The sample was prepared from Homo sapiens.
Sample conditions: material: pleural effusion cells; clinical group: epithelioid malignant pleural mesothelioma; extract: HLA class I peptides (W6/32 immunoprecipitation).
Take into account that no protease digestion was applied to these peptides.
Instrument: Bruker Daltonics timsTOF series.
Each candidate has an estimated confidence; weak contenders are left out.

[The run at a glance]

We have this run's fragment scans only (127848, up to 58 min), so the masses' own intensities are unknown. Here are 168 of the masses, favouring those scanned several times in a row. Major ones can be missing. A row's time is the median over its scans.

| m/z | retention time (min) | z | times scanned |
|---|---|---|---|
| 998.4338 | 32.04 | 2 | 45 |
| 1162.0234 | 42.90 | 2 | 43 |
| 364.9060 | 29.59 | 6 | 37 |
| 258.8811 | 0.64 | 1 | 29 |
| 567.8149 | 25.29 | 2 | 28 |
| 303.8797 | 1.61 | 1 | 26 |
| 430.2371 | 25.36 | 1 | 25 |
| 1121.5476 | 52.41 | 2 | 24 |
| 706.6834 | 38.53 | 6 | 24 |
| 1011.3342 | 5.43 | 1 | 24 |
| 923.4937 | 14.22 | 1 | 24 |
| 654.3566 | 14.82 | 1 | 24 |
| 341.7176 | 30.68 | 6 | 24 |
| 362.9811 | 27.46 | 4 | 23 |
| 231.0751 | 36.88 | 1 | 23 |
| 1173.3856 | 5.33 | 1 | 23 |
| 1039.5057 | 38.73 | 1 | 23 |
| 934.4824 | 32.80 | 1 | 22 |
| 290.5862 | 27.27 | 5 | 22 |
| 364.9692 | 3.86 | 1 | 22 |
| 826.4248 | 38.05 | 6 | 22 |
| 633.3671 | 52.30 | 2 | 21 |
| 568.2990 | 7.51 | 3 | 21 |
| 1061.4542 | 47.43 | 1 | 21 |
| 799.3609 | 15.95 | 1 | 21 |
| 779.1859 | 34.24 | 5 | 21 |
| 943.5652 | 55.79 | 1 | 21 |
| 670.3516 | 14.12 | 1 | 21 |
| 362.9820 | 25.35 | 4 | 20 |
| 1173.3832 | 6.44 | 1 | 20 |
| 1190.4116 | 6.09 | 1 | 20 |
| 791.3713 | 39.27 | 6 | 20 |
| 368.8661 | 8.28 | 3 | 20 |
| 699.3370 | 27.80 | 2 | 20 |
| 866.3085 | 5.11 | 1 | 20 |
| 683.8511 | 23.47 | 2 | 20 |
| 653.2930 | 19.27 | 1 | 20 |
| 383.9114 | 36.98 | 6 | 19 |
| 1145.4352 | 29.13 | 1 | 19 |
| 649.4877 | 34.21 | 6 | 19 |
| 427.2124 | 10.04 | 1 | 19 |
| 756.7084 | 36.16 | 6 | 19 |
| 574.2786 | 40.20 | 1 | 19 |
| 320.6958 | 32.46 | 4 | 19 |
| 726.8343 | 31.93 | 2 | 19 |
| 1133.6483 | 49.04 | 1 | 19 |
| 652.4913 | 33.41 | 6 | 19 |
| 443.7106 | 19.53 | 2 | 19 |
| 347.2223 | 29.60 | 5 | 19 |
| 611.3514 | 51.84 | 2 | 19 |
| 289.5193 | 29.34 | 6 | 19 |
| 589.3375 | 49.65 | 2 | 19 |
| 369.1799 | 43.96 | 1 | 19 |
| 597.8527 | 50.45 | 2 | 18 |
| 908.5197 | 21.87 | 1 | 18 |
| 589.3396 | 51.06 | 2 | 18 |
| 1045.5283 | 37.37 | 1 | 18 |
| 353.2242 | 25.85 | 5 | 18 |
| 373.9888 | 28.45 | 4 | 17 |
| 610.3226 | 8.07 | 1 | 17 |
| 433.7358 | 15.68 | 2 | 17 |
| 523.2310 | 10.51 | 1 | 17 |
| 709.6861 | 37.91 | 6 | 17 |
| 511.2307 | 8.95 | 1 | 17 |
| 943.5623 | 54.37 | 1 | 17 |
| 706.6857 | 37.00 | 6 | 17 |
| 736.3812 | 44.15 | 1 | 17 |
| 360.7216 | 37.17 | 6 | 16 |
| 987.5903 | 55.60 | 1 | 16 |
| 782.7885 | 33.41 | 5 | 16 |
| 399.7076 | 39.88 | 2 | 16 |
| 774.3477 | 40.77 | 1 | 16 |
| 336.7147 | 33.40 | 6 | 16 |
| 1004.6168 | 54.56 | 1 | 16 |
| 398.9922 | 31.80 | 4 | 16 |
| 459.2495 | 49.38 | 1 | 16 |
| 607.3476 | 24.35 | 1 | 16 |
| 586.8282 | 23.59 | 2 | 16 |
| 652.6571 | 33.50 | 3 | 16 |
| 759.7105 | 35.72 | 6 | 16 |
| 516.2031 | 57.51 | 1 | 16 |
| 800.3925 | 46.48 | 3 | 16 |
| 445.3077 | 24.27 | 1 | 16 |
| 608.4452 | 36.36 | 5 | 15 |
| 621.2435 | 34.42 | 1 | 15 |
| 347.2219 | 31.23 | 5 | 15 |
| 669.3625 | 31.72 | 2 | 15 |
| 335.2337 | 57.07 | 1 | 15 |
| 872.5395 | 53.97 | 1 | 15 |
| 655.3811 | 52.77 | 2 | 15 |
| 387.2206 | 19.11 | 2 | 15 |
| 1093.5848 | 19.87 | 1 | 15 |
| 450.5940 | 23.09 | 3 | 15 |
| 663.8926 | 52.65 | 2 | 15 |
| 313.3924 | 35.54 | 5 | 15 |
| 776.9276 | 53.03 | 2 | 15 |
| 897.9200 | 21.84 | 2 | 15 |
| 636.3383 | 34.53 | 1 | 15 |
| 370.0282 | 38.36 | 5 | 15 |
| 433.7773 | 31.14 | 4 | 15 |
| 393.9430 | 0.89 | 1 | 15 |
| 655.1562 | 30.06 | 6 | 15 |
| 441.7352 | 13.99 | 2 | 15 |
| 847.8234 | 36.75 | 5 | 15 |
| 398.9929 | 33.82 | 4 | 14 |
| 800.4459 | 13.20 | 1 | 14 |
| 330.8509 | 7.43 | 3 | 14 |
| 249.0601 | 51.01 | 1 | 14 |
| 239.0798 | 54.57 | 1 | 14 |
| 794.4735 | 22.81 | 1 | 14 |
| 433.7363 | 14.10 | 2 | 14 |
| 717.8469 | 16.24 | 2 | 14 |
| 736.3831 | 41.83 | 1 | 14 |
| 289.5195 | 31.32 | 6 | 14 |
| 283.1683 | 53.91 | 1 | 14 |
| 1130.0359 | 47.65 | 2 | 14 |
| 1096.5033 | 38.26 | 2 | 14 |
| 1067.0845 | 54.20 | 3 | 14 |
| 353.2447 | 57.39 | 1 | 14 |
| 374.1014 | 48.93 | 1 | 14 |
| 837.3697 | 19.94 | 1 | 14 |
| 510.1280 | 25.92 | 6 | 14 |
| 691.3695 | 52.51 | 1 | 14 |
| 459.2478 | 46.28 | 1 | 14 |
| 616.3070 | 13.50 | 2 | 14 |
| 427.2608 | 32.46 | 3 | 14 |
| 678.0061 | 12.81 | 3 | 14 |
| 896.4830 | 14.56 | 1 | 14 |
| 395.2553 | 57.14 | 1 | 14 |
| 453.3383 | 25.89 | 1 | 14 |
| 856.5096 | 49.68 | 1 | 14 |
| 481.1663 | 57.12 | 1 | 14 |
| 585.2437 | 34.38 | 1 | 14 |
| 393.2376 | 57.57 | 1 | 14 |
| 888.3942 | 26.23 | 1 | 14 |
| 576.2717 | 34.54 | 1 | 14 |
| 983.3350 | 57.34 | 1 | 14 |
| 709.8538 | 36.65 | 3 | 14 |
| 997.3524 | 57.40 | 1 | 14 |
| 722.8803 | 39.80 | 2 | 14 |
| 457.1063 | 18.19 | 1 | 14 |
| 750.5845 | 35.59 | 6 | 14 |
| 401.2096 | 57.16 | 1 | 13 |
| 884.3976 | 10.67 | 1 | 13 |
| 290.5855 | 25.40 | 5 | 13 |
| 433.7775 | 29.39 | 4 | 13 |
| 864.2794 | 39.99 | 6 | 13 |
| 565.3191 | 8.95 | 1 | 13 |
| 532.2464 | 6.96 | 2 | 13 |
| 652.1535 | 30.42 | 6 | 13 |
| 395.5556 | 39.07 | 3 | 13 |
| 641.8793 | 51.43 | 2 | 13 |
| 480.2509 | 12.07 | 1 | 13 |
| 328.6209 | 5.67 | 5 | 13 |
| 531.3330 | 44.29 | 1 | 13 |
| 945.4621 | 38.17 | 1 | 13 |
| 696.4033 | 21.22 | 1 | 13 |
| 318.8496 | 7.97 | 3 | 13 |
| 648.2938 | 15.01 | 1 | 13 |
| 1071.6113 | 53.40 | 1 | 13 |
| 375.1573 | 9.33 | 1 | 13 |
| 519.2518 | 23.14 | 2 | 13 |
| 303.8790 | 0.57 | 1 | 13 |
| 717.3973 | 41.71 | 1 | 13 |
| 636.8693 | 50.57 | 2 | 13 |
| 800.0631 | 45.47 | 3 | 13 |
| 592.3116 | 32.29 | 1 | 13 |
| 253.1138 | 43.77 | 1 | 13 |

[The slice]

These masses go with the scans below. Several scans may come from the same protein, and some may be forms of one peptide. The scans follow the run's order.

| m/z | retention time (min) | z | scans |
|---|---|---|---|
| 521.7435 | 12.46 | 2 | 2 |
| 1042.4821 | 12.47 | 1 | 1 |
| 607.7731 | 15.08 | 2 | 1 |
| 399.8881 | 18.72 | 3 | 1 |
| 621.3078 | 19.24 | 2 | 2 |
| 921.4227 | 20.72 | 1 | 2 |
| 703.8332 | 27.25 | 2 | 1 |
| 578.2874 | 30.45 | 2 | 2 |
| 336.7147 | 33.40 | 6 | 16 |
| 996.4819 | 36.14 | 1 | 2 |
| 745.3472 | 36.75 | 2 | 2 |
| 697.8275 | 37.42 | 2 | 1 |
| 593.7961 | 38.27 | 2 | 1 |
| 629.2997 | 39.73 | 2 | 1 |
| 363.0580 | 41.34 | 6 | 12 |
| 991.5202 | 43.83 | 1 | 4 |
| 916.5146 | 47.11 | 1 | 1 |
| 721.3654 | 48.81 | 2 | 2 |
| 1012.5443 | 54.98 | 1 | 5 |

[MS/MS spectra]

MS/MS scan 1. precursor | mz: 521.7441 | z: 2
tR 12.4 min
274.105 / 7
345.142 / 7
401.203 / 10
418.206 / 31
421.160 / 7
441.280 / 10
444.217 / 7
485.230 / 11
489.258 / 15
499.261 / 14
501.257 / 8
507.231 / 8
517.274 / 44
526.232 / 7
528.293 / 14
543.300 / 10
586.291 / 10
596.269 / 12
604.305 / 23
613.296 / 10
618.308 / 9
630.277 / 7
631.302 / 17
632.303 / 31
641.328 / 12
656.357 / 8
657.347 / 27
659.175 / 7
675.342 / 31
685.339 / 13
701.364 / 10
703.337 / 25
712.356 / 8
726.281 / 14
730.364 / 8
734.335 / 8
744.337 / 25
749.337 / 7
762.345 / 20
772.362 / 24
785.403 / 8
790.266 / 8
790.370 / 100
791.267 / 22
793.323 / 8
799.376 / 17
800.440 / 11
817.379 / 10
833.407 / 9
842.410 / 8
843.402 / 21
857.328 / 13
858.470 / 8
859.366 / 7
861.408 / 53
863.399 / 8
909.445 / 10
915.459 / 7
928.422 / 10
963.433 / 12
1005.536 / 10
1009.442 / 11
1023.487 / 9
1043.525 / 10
Fragment assignments:
| m/z | ion |
|---|---|
| 790.370 | b8 |
| 861.408 | b9 |
| 517.274 | b5 |
| 675.342 | b7 |
| 418.206 | b4 |
| 772.362 | b8-H2O |
| 604.305 | b6 |
| 843.402 | b9-H2O |
| 499.261 | b5-H2O |
| 586.291 | b6-H2O |
| 833.407 | a9 |
| 345.142 | int(SADA) |
| 421.160 | y4-H2O |
| 274.105 | int(SAD) |
Likeliest peptide: GTKMVSADAY
ID confidence: 99%
Runners-up: nothing close

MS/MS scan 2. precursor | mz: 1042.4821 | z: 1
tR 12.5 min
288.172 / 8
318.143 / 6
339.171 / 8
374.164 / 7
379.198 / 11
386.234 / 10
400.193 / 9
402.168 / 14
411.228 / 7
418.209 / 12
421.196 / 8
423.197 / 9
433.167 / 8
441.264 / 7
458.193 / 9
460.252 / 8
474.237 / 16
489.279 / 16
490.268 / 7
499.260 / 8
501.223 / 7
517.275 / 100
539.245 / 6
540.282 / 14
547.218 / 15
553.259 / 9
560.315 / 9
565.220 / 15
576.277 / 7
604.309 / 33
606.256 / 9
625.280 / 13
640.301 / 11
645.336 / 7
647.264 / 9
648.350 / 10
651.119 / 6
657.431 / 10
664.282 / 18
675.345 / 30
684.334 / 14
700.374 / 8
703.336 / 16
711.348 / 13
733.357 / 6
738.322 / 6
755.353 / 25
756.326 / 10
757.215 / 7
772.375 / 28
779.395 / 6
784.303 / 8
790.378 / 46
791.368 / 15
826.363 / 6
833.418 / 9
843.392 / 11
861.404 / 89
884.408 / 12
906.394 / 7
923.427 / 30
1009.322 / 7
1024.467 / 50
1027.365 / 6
The same neutral mass as scan 1, at another charge and at about the same time. Shared peaks include scan 1's b4, b5, b6, b7, b8 and b9.
Fragment assignments:
| m/z | ion |
|---|---|
| 517.275 | b5 |
| 861.404 | b9 |
| 1024.467 | prec-H2O |
| 790.378 | b8 |
| 604.309 | b6 |
| 675.345 | b7 |
| 772.375 | b8-H2O |
| 489.279 | a5 |
| 791.368 | b8 13C |
| 625.280 | y6 |
| 884.408 | y8 |
| 418.209 | b4 |
| 843.392 | b9-H2O |
| 756.326 | y7 |
| 833.418 | a9 |
| 460.252 | int(TKMV) |
| 499.260 | b5-H2O |
| 738.322 | y7-H2O |
| 318.143 | int(MVS) |
Likeliest peptide: GTKMVSADAY
ID confidence: 99%
Runners-up: nothing close

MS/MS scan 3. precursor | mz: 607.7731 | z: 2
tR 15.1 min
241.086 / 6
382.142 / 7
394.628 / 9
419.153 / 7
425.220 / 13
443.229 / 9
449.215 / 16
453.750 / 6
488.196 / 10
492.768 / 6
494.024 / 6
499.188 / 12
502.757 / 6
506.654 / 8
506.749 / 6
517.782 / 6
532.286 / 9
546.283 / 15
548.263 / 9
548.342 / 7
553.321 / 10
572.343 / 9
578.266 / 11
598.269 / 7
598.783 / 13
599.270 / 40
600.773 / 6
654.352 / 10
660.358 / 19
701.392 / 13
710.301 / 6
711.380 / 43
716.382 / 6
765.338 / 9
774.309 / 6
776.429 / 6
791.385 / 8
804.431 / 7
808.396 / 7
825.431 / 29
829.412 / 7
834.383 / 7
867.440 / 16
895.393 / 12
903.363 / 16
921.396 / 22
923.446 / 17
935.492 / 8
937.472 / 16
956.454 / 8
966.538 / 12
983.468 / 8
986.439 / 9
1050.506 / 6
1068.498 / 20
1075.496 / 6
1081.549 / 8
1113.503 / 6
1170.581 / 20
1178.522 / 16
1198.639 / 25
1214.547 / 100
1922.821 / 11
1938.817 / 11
Fragment assignments:
| m/z | ion |
|---|---|
| 1214.547 | prec |
| 711.380 | y6 |
| 599.270 | prec-NH3++ |
| 825.431 | y7 |
| 921.396 | b8 |
| 1068.498 | y9-NH3 |
| 903.363 | b8-H2O |
| 598.783 | prec-H2O++ |
| 425.220 | y3 |
| 553.321 | y4 |
| 654.352 | y5 |
| 956.454 | y8 |
| 808.396 | y7-NH3 |
| 241.086 | b2-H2O |
Likeliest peptide: EEMNGTKMKF
ID confidence: 99%
Runners-up: nothing close

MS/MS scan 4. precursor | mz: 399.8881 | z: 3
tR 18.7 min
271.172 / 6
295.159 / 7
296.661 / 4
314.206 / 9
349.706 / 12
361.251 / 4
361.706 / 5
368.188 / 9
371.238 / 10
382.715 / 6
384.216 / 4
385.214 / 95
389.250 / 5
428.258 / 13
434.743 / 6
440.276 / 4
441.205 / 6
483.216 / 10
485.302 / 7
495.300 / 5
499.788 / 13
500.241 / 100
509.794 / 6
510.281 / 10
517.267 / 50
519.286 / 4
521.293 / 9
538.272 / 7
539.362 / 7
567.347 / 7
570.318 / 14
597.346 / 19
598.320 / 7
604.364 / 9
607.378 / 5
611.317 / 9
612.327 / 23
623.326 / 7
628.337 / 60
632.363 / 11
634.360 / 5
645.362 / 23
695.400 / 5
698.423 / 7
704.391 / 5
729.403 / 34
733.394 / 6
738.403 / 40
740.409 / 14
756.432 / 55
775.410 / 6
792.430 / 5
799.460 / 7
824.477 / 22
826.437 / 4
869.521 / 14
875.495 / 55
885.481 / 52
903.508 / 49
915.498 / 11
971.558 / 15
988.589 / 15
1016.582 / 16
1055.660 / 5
Fragment assignments:
| m/z | ion |
|---|---|
| 500.241 | b4 |
| 385.214 | b3 |
| 628.337 | b5 |
| 756.432 | b6 |
| 875.495 | a7 |
| 885.481 | b7-H2O |
| 903.508 | b7 |
| 738.403 | b6-H2O |
| 1016.582 | b8 |
| 988.589 | a8 |
| 570.318 | y4 |
| 499.788 | b8-H2O++ |
| 349.706 | y5++ |
| 483.216 | b4-NH3 |
| 368.188 | b3-NH3 |
| 611.317 | b5-NH3 |
| 521.293 | y8++ |
| 698.423 | y5 |
| 295.159 | y2 |
| 389.250 | int(KFL) |
| 519.286 | int(DKKF) |
Likeliest peptide: RLDDKKFLY
ID confidence: 99%
Runners-up: nothing close

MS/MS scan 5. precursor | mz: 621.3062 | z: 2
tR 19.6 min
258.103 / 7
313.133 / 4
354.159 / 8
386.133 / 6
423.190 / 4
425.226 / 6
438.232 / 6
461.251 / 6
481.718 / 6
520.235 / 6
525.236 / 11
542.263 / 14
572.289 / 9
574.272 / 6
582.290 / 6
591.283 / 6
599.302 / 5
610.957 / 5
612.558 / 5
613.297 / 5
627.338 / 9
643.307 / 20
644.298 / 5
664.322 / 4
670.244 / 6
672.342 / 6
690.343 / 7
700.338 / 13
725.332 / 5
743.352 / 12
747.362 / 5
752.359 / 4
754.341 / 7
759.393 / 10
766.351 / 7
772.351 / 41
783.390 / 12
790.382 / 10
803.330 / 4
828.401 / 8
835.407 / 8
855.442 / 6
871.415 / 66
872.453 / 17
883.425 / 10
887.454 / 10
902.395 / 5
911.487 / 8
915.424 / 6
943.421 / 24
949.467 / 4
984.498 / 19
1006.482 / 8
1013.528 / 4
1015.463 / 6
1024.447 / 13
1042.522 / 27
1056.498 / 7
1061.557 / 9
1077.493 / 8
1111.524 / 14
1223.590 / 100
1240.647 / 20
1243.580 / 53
Fragment assignments:
| m/z | ion |
|---|---|
| 871.415 | y7 |
| 772.351 | y6 |
| 1042.522 | b9-H2O |
| 643.307 | y5 |
| 984.498 | y8 |
| 542.263 | y4 |
| 700.338 | b6 |
| 783.390 | b7-H2O |
| 525.236 | y4-NH3 |
| 911.487 | b8-H2O |
| 354.159 | b3-NH3 |
| 754.341 | y6-H2O |
| 258.103 | b2 |
| 582.290 | b5-NH3 |
| 672.342 | a6 |
| 599.302 | b5 |
Likeliest peptide: QEIVETTKMY
ID confidence: 99%
Runners-up: nothing close
Probably mixed in: GEIDQQYSRF, 2+, precursor 621.79. Ions: y6 828.401, y7 943.421, y8 1056.498, b9 1077.493

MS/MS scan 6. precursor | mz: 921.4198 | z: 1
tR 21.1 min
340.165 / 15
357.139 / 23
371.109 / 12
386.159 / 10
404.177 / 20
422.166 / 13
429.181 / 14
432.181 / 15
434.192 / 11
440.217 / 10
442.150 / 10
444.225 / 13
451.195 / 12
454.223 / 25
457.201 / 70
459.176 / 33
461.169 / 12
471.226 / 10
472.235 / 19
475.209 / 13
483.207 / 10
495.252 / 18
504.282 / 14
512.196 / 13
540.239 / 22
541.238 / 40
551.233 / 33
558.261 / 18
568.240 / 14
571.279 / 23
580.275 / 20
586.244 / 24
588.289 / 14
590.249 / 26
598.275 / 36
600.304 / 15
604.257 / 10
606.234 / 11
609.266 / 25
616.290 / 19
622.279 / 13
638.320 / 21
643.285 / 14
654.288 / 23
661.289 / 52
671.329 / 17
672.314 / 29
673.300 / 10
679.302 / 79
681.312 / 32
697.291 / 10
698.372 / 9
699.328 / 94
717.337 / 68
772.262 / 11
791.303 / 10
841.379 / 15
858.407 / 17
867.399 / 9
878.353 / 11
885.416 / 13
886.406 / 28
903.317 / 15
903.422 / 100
Fragment assignments:
| m/z | ion |
|---|---|
| 903.422 | prec-H2O |
| 699.328 | b8-H2O |
| 679.302 | y7 |
| 717.337 | b8 |
| 661.289 | y7-H2O |
| 598.275 | b7-H2O |
| 590.249 | y6-H2O |
| 454.223 | b5-H2O |
| 472.235 | b5 |
| 616.290 | b7 |
| 432.181 | y4-H2O |
| 588.289 | a7 |
Likeliest peptide: LEAGTSGTW
ID confidence: 99%
Runners-up: nothing close

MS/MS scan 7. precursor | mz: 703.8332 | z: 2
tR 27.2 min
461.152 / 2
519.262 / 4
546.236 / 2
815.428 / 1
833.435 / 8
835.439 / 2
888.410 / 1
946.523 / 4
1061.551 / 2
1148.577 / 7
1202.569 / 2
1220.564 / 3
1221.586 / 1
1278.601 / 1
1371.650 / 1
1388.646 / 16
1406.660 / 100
Fragment assignments:
| m/z | ion |
|---|---|
| 1406.660 | prec |
| 833.435 | y6 |
| 1148.577 | y9 |
| 519.262 | y4 |
| 946.523 | y7 |
| 461.152 | b4 |
| 1202.569 | b10 |
| 1061.551 | y8 |
| 888.410 | b7 |
| 815.428 | y6-H2O |
Likeliest peptide: EESDIKWASRW
ID confidence: 99%
Runners-up: nothing close

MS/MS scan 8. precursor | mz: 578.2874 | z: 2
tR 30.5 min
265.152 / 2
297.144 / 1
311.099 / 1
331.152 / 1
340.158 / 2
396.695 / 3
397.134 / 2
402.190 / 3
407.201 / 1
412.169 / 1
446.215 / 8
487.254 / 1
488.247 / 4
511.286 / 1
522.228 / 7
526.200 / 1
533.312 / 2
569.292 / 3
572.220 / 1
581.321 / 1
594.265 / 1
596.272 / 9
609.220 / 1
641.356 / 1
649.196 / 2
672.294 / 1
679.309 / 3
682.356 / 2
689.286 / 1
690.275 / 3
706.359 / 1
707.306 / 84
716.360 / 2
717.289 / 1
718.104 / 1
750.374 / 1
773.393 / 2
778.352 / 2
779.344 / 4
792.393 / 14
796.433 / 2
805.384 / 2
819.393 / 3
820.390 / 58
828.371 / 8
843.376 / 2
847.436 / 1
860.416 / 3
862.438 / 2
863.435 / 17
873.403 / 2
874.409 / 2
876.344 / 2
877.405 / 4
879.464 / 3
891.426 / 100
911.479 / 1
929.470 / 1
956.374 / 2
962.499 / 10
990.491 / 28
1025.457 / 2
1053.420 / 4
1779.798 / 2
Fragment assignments:
| m/z | ion |
|---|---|
| 891.426 | b8 |
| 707.306 | b6 |
| 820.390 | b7 |
| 990.491 | b9 |
| 863.435 | a8 |
| 792.393 | a7 |
| 962.499 | a9 |
| 446.215 | b8++ |
| 522.228 | b4 |
| 690.275 | b6-NH3 |
| 679.309 | a6 |
| 265.152 | y2 |
| 407.201 | b3 |
Likeliest peptide: SRYDGQIAVF
ID confidence: 95%
Runners-up: nothing close

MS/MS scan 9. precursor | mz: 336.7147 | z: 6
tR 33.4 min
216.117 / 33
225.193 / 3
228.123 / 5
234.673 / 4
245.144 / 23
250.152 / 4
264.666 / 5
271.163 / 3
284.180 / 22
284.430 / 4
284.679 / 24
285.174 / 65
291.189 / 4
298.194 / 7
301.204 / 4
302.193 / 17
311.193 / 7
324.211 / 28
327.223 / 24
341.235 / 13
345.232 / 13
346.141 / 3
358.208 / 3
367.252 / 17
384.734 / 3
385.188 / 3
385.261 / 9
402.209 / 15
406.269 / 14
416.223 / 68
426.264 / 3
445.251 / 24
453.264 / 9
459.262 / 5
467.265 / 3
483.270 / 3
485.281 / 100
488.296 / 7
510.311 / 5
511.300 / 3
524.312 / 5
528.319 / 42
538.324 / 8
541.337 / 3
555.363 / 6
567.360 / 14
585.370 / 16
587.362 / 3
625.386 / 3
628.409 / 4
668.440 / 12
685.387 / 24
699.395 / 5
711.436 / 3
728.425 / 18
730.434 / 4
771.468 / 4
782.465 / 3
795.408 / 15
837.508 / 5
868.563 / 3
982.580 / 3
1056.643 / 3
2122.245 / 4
Fragment assignments: none
Likeliest peptide: no peptide assigned

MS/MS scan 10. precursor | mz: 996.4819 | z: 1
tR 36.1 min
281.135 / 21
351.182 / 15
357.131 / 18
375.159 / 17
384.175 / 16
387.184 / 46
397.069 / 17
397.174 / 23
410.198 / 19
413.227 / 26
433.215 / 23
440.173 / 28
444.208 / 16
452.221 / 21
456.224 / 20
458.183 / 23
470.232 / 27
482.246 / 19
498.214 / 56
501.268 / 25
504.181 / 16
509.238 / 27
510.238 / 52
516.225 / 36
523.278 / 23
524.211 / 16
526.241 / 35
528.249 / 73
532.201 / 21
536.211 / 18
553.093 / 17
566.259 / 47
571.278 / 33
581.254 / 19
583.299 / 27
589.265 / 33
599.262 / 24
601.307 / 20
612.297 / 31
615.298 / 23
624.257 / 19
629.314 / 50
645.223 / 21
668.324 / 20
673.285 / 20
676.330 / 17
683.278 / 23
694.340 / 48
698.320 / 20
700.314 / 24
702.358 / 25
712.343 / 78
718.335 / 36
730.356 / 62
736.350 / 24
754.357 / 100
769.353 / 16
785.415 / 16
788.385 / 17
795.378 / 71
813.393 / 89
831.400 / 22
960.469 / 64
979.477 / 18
Fragment assignments:
| m/z | ion |
|---|---|
| 754.357 | y7 |
| 813.393 | b8-H2O |
| 712.343 | b7-H2O |
| 528.249 | b5 |
| 730.356 | b7 |
| 510.238 | b5-H2O |
| 629.314 | b6 |
| 566.259 | y5-H2O |
| 387.184 | int(IGDT) |
| 413.227 | b4 |
| 702.358 | a7 |
| 736.350 | y7-H2O |
| 831.400 | b8 |
| 601.307 | a6 |
| 979.477 | prec-NH3 |
Likeliest peptide: LEIGDTTTF
ID confidence: 99%
Runners-up: nothing close

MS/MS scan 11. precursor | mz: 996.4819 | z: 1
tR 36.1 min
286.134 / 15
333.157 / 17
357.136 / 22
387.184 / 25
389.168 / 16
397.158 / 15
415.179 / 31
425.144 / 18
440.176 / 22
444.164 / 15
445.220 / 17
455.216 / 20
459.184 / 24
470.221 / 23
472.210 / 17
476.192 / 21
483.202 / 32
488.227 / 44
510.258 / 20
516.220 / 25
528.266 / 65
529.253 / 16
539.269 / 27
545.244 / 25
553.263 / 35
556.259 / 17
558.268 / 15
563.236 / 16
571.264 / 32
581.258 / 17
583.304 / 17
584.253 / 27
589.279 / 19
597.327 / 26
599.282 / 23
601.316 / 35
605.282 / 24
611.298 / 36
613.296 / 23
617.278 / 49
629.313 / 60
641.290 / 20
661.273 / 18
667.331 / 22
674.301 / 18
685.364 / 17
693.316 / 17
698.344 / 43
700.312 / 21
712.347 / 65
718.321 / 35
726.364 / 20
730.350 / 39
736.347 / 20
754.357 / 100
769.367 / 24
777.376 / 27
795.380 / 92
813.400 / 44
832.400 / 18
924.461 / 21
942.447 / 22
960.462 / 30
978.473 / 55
Same precursor as scan 10 and at about the same time. Recurring here: scan 10's b6, b7 and y7.
Fragment assignments:
| m/z | ion |
|---|---|
| 754.357 | y7 |
| 528.266 | b5 |
| 712.347 | b7-H2O |
| 629.313 | b6 |
| 978.473 | prec-H2O |
| 813.400 | b8-H2O |
| 730.350 | b7 |
| 611.298 | b6-H2O |
| 601.316 | a6 |
| 415.179 | int(EIGD) |
| 584.253 | y5 |
| 387.184 | int(IGDT) |
| 510.258 | b5-H2O |
| 736.347 | y7-H2O |
| 286.134 | int(IGD) |
Likeliest peptide: LEIGDTTTF
ID confidence: 99%
Runners-up: nothing close

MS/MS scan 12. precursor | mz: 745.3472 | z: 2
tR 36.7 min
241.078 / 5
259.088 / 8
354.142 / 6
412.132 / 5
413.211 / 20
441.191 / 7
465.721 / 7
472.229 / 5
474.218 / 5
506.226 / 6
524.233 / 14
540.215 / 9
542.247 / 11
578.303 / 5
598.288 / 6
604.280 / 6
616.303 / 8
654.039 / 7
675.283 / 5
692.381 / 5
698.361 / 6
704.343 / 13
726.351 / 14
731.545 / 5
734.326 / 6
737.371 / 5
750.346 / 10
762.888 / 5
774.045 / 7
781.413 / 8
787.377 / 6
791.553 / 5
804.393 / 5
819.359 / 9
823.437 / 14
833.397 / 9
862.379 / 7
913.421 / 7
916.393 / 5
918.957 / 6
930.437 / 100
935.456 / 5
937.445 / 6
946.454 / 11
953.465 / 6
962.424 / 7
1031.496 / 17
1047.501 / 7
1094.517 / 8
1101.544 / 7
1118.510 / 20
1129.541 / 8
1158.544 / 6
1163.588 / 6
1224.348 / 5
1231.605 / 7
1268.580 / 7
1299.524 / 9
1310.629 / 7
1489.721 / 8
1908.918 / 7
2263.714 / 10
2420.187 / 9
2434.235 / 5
Fragment assignments:
| m/z | ion |
|---|---|
| 930.437 | y7 |
| 1118.510 | y9 |
| 1031.496 | y8 |
| 726.351 | int(PEGKWQ) |
| 704.343 | y5 |
| 542.247 | b5-H2O |
| 833.397 | y6 |
| 616.303 | y10++ |
| 259.088 | b2 |
| 441.191 | b4-H2O |
| 1231.605 | y10 |
| 465.721 | y7++ |
| 1268.580 | b11-NH3 |
| 913.421 | y7-NH3 |
| 953.465 | b9-H2O |
| 598.288 | int(PEGKW) |
| 241.078 | b2-H2O |
Likeliest peptide: EELSTPEGKWQW
ID confidence: 99%
Runners-up: nothing close

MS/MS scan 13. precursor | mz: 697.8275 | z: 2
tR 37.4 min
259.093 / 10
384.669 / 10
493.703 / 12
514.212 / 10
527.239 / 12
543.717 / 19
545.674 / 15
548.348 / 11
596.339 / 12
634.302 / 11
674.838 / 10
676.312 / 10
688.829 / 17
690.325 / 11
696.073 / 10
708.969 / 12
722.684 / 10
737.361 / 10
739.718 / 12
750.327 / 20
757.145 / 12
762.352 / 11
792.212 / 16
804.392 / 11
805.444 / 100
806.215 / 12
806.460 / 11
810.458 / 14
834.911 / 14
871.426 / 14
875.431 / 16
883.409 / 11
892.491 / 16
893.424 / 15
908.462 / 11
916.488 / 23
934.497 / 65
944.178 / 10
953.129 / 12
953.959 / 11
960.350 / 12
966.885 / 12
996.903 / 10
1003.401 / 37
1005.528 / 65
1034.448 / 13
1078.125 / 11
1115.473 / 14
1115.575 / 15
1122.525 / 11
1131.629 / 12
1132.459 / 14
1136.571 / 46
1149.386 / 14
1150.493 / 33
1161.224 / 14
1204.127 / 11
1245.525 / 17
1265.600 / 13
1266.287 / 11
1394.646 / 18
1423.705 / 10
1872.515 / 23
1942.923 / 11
Fragment assignments:
| m/z | ion |
|---|---|
| 805.444 | y6 |
| 934.497 | y7 |
| 1005.528 | y8 |
| 1136.571 | y9 |
| 1003.401 | b8 |
| 1150.493 | b9 |
| 916.488 | y7-H2O |
| 1394.646 | prec |
| 688.829 | prec-H2O++ |
| 1245.525 | b10-H2O |
| 1132.459 | b9-H2O |
| 1265.600 | y10 |
| 493.703 | b8-NH3++ |
| 806.460 | y6 13C |
| 548.348 | y4 |
| 259.093 | b2 |
Likeliest peptide: EEMAEQERFLL
ID confidence: 99%
Runners-up: nothing close

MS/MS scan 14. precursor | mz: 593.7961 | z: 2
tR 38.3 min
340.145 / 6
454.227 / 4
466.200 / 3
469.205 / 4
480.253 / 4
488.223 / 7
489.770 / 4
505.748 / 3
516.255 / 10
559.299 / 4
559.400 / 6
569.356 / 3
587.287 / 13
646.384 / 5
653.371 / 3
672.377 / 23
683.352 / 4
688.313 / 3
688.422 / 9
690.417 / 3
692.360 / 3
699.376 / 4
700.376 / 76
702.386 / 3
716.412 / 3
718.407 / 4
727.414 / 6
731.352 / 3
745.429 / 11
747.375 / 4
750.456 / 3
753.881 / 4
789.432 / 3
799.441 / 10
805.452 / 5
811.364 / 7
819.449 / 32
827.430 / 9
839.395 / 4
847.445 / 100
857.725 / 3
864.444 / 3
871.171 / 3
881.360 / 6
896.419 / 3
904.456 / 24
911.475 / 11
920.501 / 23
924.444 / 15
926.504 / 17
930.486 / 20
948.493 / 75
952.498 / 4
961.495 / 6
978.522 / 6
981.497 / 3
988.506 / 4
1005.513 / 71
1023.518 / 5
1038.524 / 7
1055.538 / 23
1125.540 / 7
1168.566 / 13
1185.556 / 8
Fragment assignments:
| m/z | ion |
|---|---|
| 847.445 | b7 |
| 700.376 | b6 |
| 948.493 | b8 |
| 1005.513 | b9 |
| 819.449 | a7 |
| 672.377 | a6 |
| 920.501 | a8 |
| 1055.538 | y9 |
| 930.486 | b8-H2O |
| 926.504 | y8 |
| 587.287 | b5 |
| 516.255 | b4 |
| 827.430 | y7 |
| 1038.524 | y9-NH3 |
| 340.145 | y3 |
| 988.506 | b9-NH3 |
| 469.205 | y4-H2O |
| 683.352 | b6-NH3 |
| 559.299 | a5 |
Likeliest peptide: MEVRAIFTGY
ID confidence: 99%
Runners-up: nothing close

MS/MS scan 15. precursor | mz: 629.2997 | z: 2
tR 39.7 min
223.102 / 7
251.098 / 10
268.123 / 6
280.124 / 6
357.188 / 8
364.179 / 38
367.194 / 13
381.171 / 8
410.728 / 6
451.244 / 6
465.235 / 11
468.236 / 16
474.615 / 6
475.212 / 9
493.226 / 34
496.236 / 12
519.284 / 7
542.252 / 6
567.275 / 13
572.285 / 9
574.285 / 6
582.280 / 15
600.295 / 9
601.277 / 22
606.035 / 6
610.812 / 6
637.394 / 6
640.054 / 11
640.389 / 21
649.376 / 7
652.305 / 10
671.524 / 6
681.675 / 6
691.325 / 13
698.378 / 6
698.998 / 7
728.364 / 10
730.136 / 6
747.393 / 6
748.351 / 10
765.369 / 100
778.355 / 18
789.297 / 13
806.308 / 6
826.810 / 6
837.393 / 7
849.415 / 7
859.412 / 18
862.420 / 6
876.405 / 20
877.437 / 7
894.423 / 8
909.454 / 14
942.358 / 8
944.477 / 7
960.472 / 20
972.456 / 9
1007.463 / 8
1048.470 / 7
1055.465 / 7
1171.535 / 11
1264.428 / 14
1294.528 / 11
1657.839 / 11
Fragment assignments:
| m/z | ion |
|---|---|
| 765.369 | y7 |
| 364.179 | b3 |
| 493.226 | b4 |
| 960.472 | b9-H2O |
| 876.405 | y8-H2O |
| 778.355 | b7 |
| 859.412 | b8-H2O |
| 691.325 | b6 |
| 567.275 | y5 |
| 465.235 | a4 |
| 748.351 | y7-NH3 |
| 251.098 | b2 |
| 572.285 | b5-H2O |
| 600.295 | int(PTSVTN) |
| 475.212 | b4-H2O |
| 894.423 | y8 |
| 1007.463 | y9 |
| 381.171 | y3 |
| 223.102 | a2 |
| 877.437 | b8 |
| 280.124 | y2 |
Likeliest peptide: SYLEPTSVTNF
ID confidence: 99%
Runners-up: nothing close

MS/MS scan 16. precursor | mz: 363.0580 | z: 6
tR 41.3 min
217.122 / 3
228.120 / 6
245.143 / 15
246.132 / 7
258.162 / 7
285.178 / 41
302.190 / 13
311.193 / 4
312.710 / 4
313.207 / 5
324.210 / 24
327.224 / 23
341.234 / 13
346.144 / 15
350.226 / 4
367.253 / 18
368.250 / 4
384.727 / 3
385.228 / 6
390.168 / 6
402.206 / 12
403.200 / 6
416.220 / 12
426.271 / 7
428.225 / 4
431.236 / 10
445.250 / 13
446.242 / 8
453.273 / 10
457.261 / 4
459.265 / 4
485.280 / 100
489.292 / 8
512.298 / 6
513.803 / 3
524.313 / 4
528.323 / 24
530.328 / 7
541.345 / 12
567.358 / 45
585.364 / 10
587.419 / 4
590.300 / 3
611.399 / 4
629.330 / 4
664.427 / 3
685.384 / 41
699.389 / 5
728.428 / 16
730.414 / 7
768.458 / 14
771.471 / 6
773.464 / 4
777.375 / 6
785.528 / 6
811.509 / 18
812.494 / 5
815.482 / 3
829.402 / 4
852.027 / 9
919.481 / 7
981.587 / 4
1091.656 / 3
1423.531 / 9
Fragment assignments: none
Likeliest peptide: no confident match

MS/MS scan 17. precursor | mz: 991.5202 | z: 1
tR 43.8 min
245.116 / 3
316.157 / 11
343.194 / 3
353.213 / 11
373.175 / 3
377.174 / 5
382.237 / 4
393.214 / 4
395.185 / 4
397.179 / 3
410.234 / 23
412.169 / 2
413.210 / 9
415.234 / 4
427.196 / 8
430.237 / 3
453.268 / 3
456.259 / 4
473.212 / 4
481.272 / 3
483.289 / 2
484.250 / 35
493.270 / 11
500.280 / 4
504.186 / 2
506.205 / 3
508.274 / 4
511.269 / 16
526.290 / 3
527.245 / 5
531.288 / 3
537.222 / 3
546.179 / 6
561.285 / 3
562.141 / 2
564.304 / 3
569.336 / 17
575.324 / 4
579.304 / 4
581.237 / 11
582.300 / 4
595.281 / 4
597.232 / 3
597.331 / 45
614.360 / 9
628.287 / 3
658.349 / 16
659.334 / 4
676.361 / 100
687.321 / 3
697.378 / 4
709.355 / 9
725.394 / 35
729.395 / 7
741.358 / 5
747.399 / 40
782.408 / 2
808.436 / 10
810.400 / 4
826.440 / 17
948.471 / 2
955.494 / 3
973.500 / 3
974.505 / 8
Fragment assignments:
| m/z | ion |
|---|---|
| 676.361 | y6 |
| 597.331 | b6 |
| 747.399 | y7 |
| 484.250 | b5 |
| 725.394 | b7 |
| 410.234 | int(PAIQ) |
| 569.336 | a6 |
| 826.440 | b8 |
| 658.349 | y6-H2O |
| 353.213 | int(APAI) |
| 316.157 | b3 |
| 808.436 | b8-H2O |
| 413.210 | b4 |
| 974.505 | prec-NH3 |
| 729.395 | y7-H2O |
| 377.174 | y3-H2O |
| 659.334 | y6-NH3 |
| 508.274 | y4 |
| 579.304 | y5 |
| 395.185 | y3 |
| 456.259 | a5 |
| 561.285 | y5-H2O |
| 973.500 | prec-H2O |
| 343.194 | int(IQT) |
Likeliest peptide: PFAPAIQTF
ID confidence: 99%
Runners-up: nothing close

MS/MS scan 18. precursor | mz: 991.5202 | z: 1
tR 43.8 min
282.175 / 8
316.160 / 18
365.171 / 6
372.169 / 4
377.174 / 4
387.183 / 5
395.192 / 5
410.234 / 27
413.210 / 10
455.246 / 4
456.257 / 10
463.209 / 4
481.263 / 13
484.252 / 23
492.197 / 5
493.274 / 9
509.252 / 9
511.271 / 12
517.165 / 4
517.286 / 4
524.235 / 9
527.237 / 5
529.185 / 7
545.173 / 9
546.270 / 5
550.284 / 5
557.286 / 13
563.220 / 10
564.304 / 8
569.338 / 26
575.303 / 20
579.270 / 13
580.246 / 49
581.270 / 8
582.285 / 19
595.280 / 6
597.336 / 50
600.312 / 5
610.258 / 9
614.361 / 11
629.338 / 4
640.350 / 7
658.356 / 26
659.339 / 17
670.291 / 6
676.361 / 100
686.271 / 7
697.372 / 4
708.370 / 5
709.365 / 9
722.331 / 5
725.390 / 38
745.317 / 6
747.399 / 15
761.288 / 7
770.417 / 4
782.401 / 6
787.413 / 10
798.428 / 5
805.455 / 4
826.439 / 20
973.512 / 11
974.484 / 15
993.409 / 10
The same precursor as scan 17 and at about the same time. The peaks in common include that scan's b4, b5, b6, b7, b8, y3, y6 and y7.
Fragment assignments:
| m/z | ion |
|---|---|
| 676.361 | y6 |
| 597.336 | b6 |
| 725.390 | b7 |
| 410.234 | int(PAIQ) |
| 658.356 | y6-H2O |
| 569.338 | a6 |
| 484.252 | b5 |
| 826.439 | b8 |
| 316.160 | b3 |
| 659.339 | y6-NH3 |
| 747.399 | y7 |
| 974.484 | prec-NH3 |
| 973.512 | prec-H2O |
| 456.257 | a5 |
| 413.210 | b4 |
| 282.175 | int(PAI) |
| 395.192 | y3 |
| 708.370 | b7-NH3 |
| 377.174 | y3-H2O |
Likeliest peptide: PFAPAIQTF
ID confidence: 99%
Runners-up: nothing close

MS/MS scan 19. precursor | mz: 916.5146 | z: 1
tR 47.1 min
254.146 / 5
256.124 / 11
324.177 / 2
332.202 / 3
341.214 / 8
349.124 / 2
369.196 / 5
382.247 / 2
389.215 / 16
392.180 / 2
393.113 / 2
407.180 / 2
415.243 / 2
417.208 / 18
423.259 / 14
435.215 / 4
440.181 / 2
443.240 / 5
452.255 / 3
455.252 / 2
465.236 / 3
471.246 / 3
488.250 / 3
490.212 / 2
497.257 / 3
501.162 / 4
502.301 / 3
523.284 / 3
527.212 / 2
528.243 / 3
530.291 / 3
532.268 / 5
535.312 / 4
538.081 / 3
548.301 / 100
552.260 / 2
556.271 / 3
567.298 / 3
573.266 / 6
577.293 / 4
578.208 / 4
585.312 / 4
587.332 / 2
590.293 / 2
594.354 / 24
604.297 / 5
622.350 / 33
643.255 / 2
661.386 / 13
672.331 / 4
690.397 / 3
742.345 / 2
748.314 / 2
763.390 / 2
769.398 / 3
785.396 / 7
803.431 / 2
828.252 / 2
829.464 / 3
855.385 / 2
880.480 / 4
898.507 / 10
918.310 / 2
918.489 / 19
Fragment assignments:
| m/z | ion |
|---|---|
| 548.301 | y5 |
| 622.350 | b7 |
| 594.354 | a7 |
| 417.208 | int(PGVY) |
| 661.386 | y6 |
| 256.124 | b3 |
| 898.507 | prec-H2O |
| 341.214 | a4 |
| 785.396 | b8 |
| 254.146 | int(PGV) |
| 369.196 | b4 |
| 535.312 | int(PALPGV) |
| 829.464 | y8 |
| 523.284 | b6 |
Likeliest peptide: SPALPGVYL
ID confidence: 99%
Runners-up: nothing close

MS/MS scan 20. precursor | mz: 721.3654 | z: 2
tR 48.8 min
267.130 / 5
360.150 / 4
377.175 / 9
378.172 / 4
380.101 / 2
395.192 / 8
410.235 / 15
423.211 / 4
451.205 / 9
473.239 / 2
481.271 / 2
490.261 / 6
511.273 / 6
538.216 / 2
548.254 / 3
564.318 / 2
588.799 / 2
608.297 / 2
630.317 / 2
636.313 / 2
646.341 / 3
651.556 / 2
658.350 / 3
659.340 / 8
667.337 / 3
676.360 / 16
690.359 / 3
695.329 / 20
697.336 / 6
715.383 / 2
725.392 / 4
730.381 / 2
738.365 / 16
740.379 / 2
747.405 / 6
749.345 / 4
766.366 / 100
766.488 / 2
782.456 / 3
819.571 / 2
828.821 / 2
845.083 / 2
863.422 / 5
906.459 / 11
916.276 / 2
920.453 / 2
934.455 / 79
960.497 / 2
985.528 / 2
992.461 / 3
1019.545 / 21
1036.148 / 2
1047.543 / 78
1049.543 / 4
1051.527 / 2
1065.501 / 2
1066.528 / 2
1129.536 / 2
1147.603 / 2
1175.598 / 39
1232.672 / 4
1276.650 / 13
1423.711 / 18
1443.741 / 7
Against scan 17, the neutral mass is about 450.20 Da heavier. Recurring here: that scan's y3, y6 and y7. Moved by the same mass: scan 17's b3 to 766.366 (b6 here), b4 to 863.422 (b7 here), b5 to 934.455 (b8 here), b6 to 1047.543 (b9 here), b7 to 1175.598 (b10 here).
Fragment assignments:
| m/z | ion |
|---|---|
| 766.366 | b6 |
| 934.455 | b8 |
| 1047.543 | b9 |
| 1175.598 | b10 |
| 1019.545 | a9 |
| 695.329 | b5 |
| 676.360 | y6 |
| 738.365 | a6 |
| 410.235 | int(PAIQ) |
| 1276.650 | b11 |
| 906.459 | a8 |
| 377.175 | y3-H2O |
| 451.205 | b3 |
| 659.340 | y6-NH3 |
| 395.192 | y3 |
| 490.261 | y4-H2O |
| 747.405 | y7 |
| 267.130 | y2 |
| 863.422 | b7 |
| 378.172 | y3-NH3 |
| 423.211 | a3 |
| 749.345 | b6-NH3 |
| 667.337 | a5 |
| 658.350 | y6-H2O |
| 548.254 | b4 |
| 630.317 | b11-NH3++ |
| 730.381 | y7-NH3 |
| 1147.603 | a10 |
Likeliest peptide: RYMPFAPAIQTF
ID confidence: 99%
Runners-up: nothing close

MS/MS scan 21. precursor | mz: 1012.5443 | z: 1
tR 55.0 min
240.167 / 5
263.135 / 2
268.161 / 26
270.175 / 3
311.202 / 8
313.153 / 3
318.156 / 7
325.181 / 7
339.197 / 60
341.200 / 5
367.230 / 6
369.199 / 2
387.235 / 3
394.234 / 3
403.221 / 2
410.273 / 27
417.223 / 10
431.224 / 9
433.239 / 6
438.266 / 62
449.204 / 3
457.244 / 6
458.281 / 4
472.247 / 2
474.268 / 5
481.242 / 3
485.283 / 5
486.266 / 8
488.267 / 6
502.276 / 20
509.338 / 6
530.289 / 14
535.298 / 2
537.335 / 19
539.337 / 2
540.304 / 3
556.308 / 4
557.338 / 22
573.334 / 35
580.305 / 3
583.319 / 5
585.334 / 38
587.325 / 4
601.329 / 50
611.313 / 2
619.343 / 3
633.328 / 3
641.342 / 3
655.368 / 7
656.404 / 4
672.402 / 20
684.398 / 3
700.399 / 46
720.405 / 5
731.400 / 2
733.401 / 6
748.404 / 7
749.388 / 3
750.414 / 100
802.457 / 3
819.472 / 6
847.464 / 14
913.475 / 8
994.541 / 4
Fragment assignments:
| m/z | ion |
|---|---|
| 750.414 | y7 |
| 438.266 | int(PGIAV) |
| 339.197 | int(PGIA) |
| 601.329 | b6 |
| 700.399 | b7 |
| 585.334 | int(PGIAVF) |
| 573.334 | a6 |
| 268.161 | int(PGI) |
| 672.402 | a7 |
| 847.464 | b8 |
| 530.289 | b5 |
| 431.224 | int(YPGI) |
| 913.475 | y8 |
| 819.472 | a8 |
| 583.319 | b6-H2O |
| 994.541 | prec-H2O |
| 313.153 | y2 |
| 263.135 | b2 |
Likeliest peptide: VYPGIAVFF
ID confidence: 80%
Runners-up: VYPGLAVFF (20%)
The sequence fits with Ile and with Leu.

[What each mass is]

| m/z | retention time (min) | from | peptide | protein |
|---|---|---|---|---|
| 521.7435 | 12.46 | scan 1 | GTKMVSADAY | CNP |
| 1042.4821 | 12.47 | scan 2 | GTKMVSADAY | CNP |
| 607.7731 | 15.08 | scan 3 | EEMNGTKMKF | TASOR |
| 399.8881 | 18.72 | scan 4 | RLDDKKFLY | TASOR |
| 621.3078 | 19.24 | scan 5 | QEIVETTKMY | DHX37 |
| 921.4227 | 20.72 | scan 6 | LEAGTSGTW | UBA7 |
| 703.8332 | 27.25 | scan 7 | EESDIKWASRW | TM9SF4 |
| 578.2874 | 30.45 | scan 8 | SRYDGQIAVF | UBA7 |
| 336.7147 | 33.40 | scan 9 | unlabelled | - |
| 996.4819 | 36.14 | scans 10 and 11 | LEIGDTTTF | UBA7 |
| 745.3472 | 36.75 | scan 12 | EELSTPEGKWQW | TASOR |
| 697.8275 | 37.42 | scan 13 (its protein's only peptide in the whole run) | EEMAEQERFLL | NUP133 (rests on one peptide) |
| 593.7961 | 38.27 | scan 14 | MEVRAIFTGY | CNP |
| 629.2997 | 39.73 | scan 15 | SYLEPTSVTNF | TASOR |
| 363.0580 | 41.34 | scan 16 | unlabelled | - |
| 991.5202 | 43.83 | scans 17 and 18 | PFAPAIQTF | UBA7 |
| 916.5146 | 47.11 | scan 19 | SPALPGVYL | SLC67A1 |
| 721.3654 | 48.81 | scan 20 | RYMPFAPAIQTF | UBA7 |
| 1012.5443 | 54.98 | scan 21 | VYPGIAVFF (I or L uncertain) | TMEM50A (or a close relative) |

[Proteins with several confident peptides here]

- Scans 1, 2 and 14: 2 peptides of 2',3'-cyclic-nucleotide 3'-phosphodiesterase (CNP, P09543). These scans cover residues 77-86 and 388-397 of its 421 residues.
- Scans 3, 4, 12 and 15: 4 peptides of Protein TASOR (TASOR, Q9UK61). These scans cover residues 133-143, 581-589, 643-652 and 1354-1365 of its 1670 residues.
- Scans 6, 8, 10, 11, 17, 18 and 20: 5 peptides of Ubiquitin-like modifier-activating enzyme 7 (UBA7, P41226). These scans cover residues 236-244, 413-422, 560-568 and 895-906 of its 1012 residues.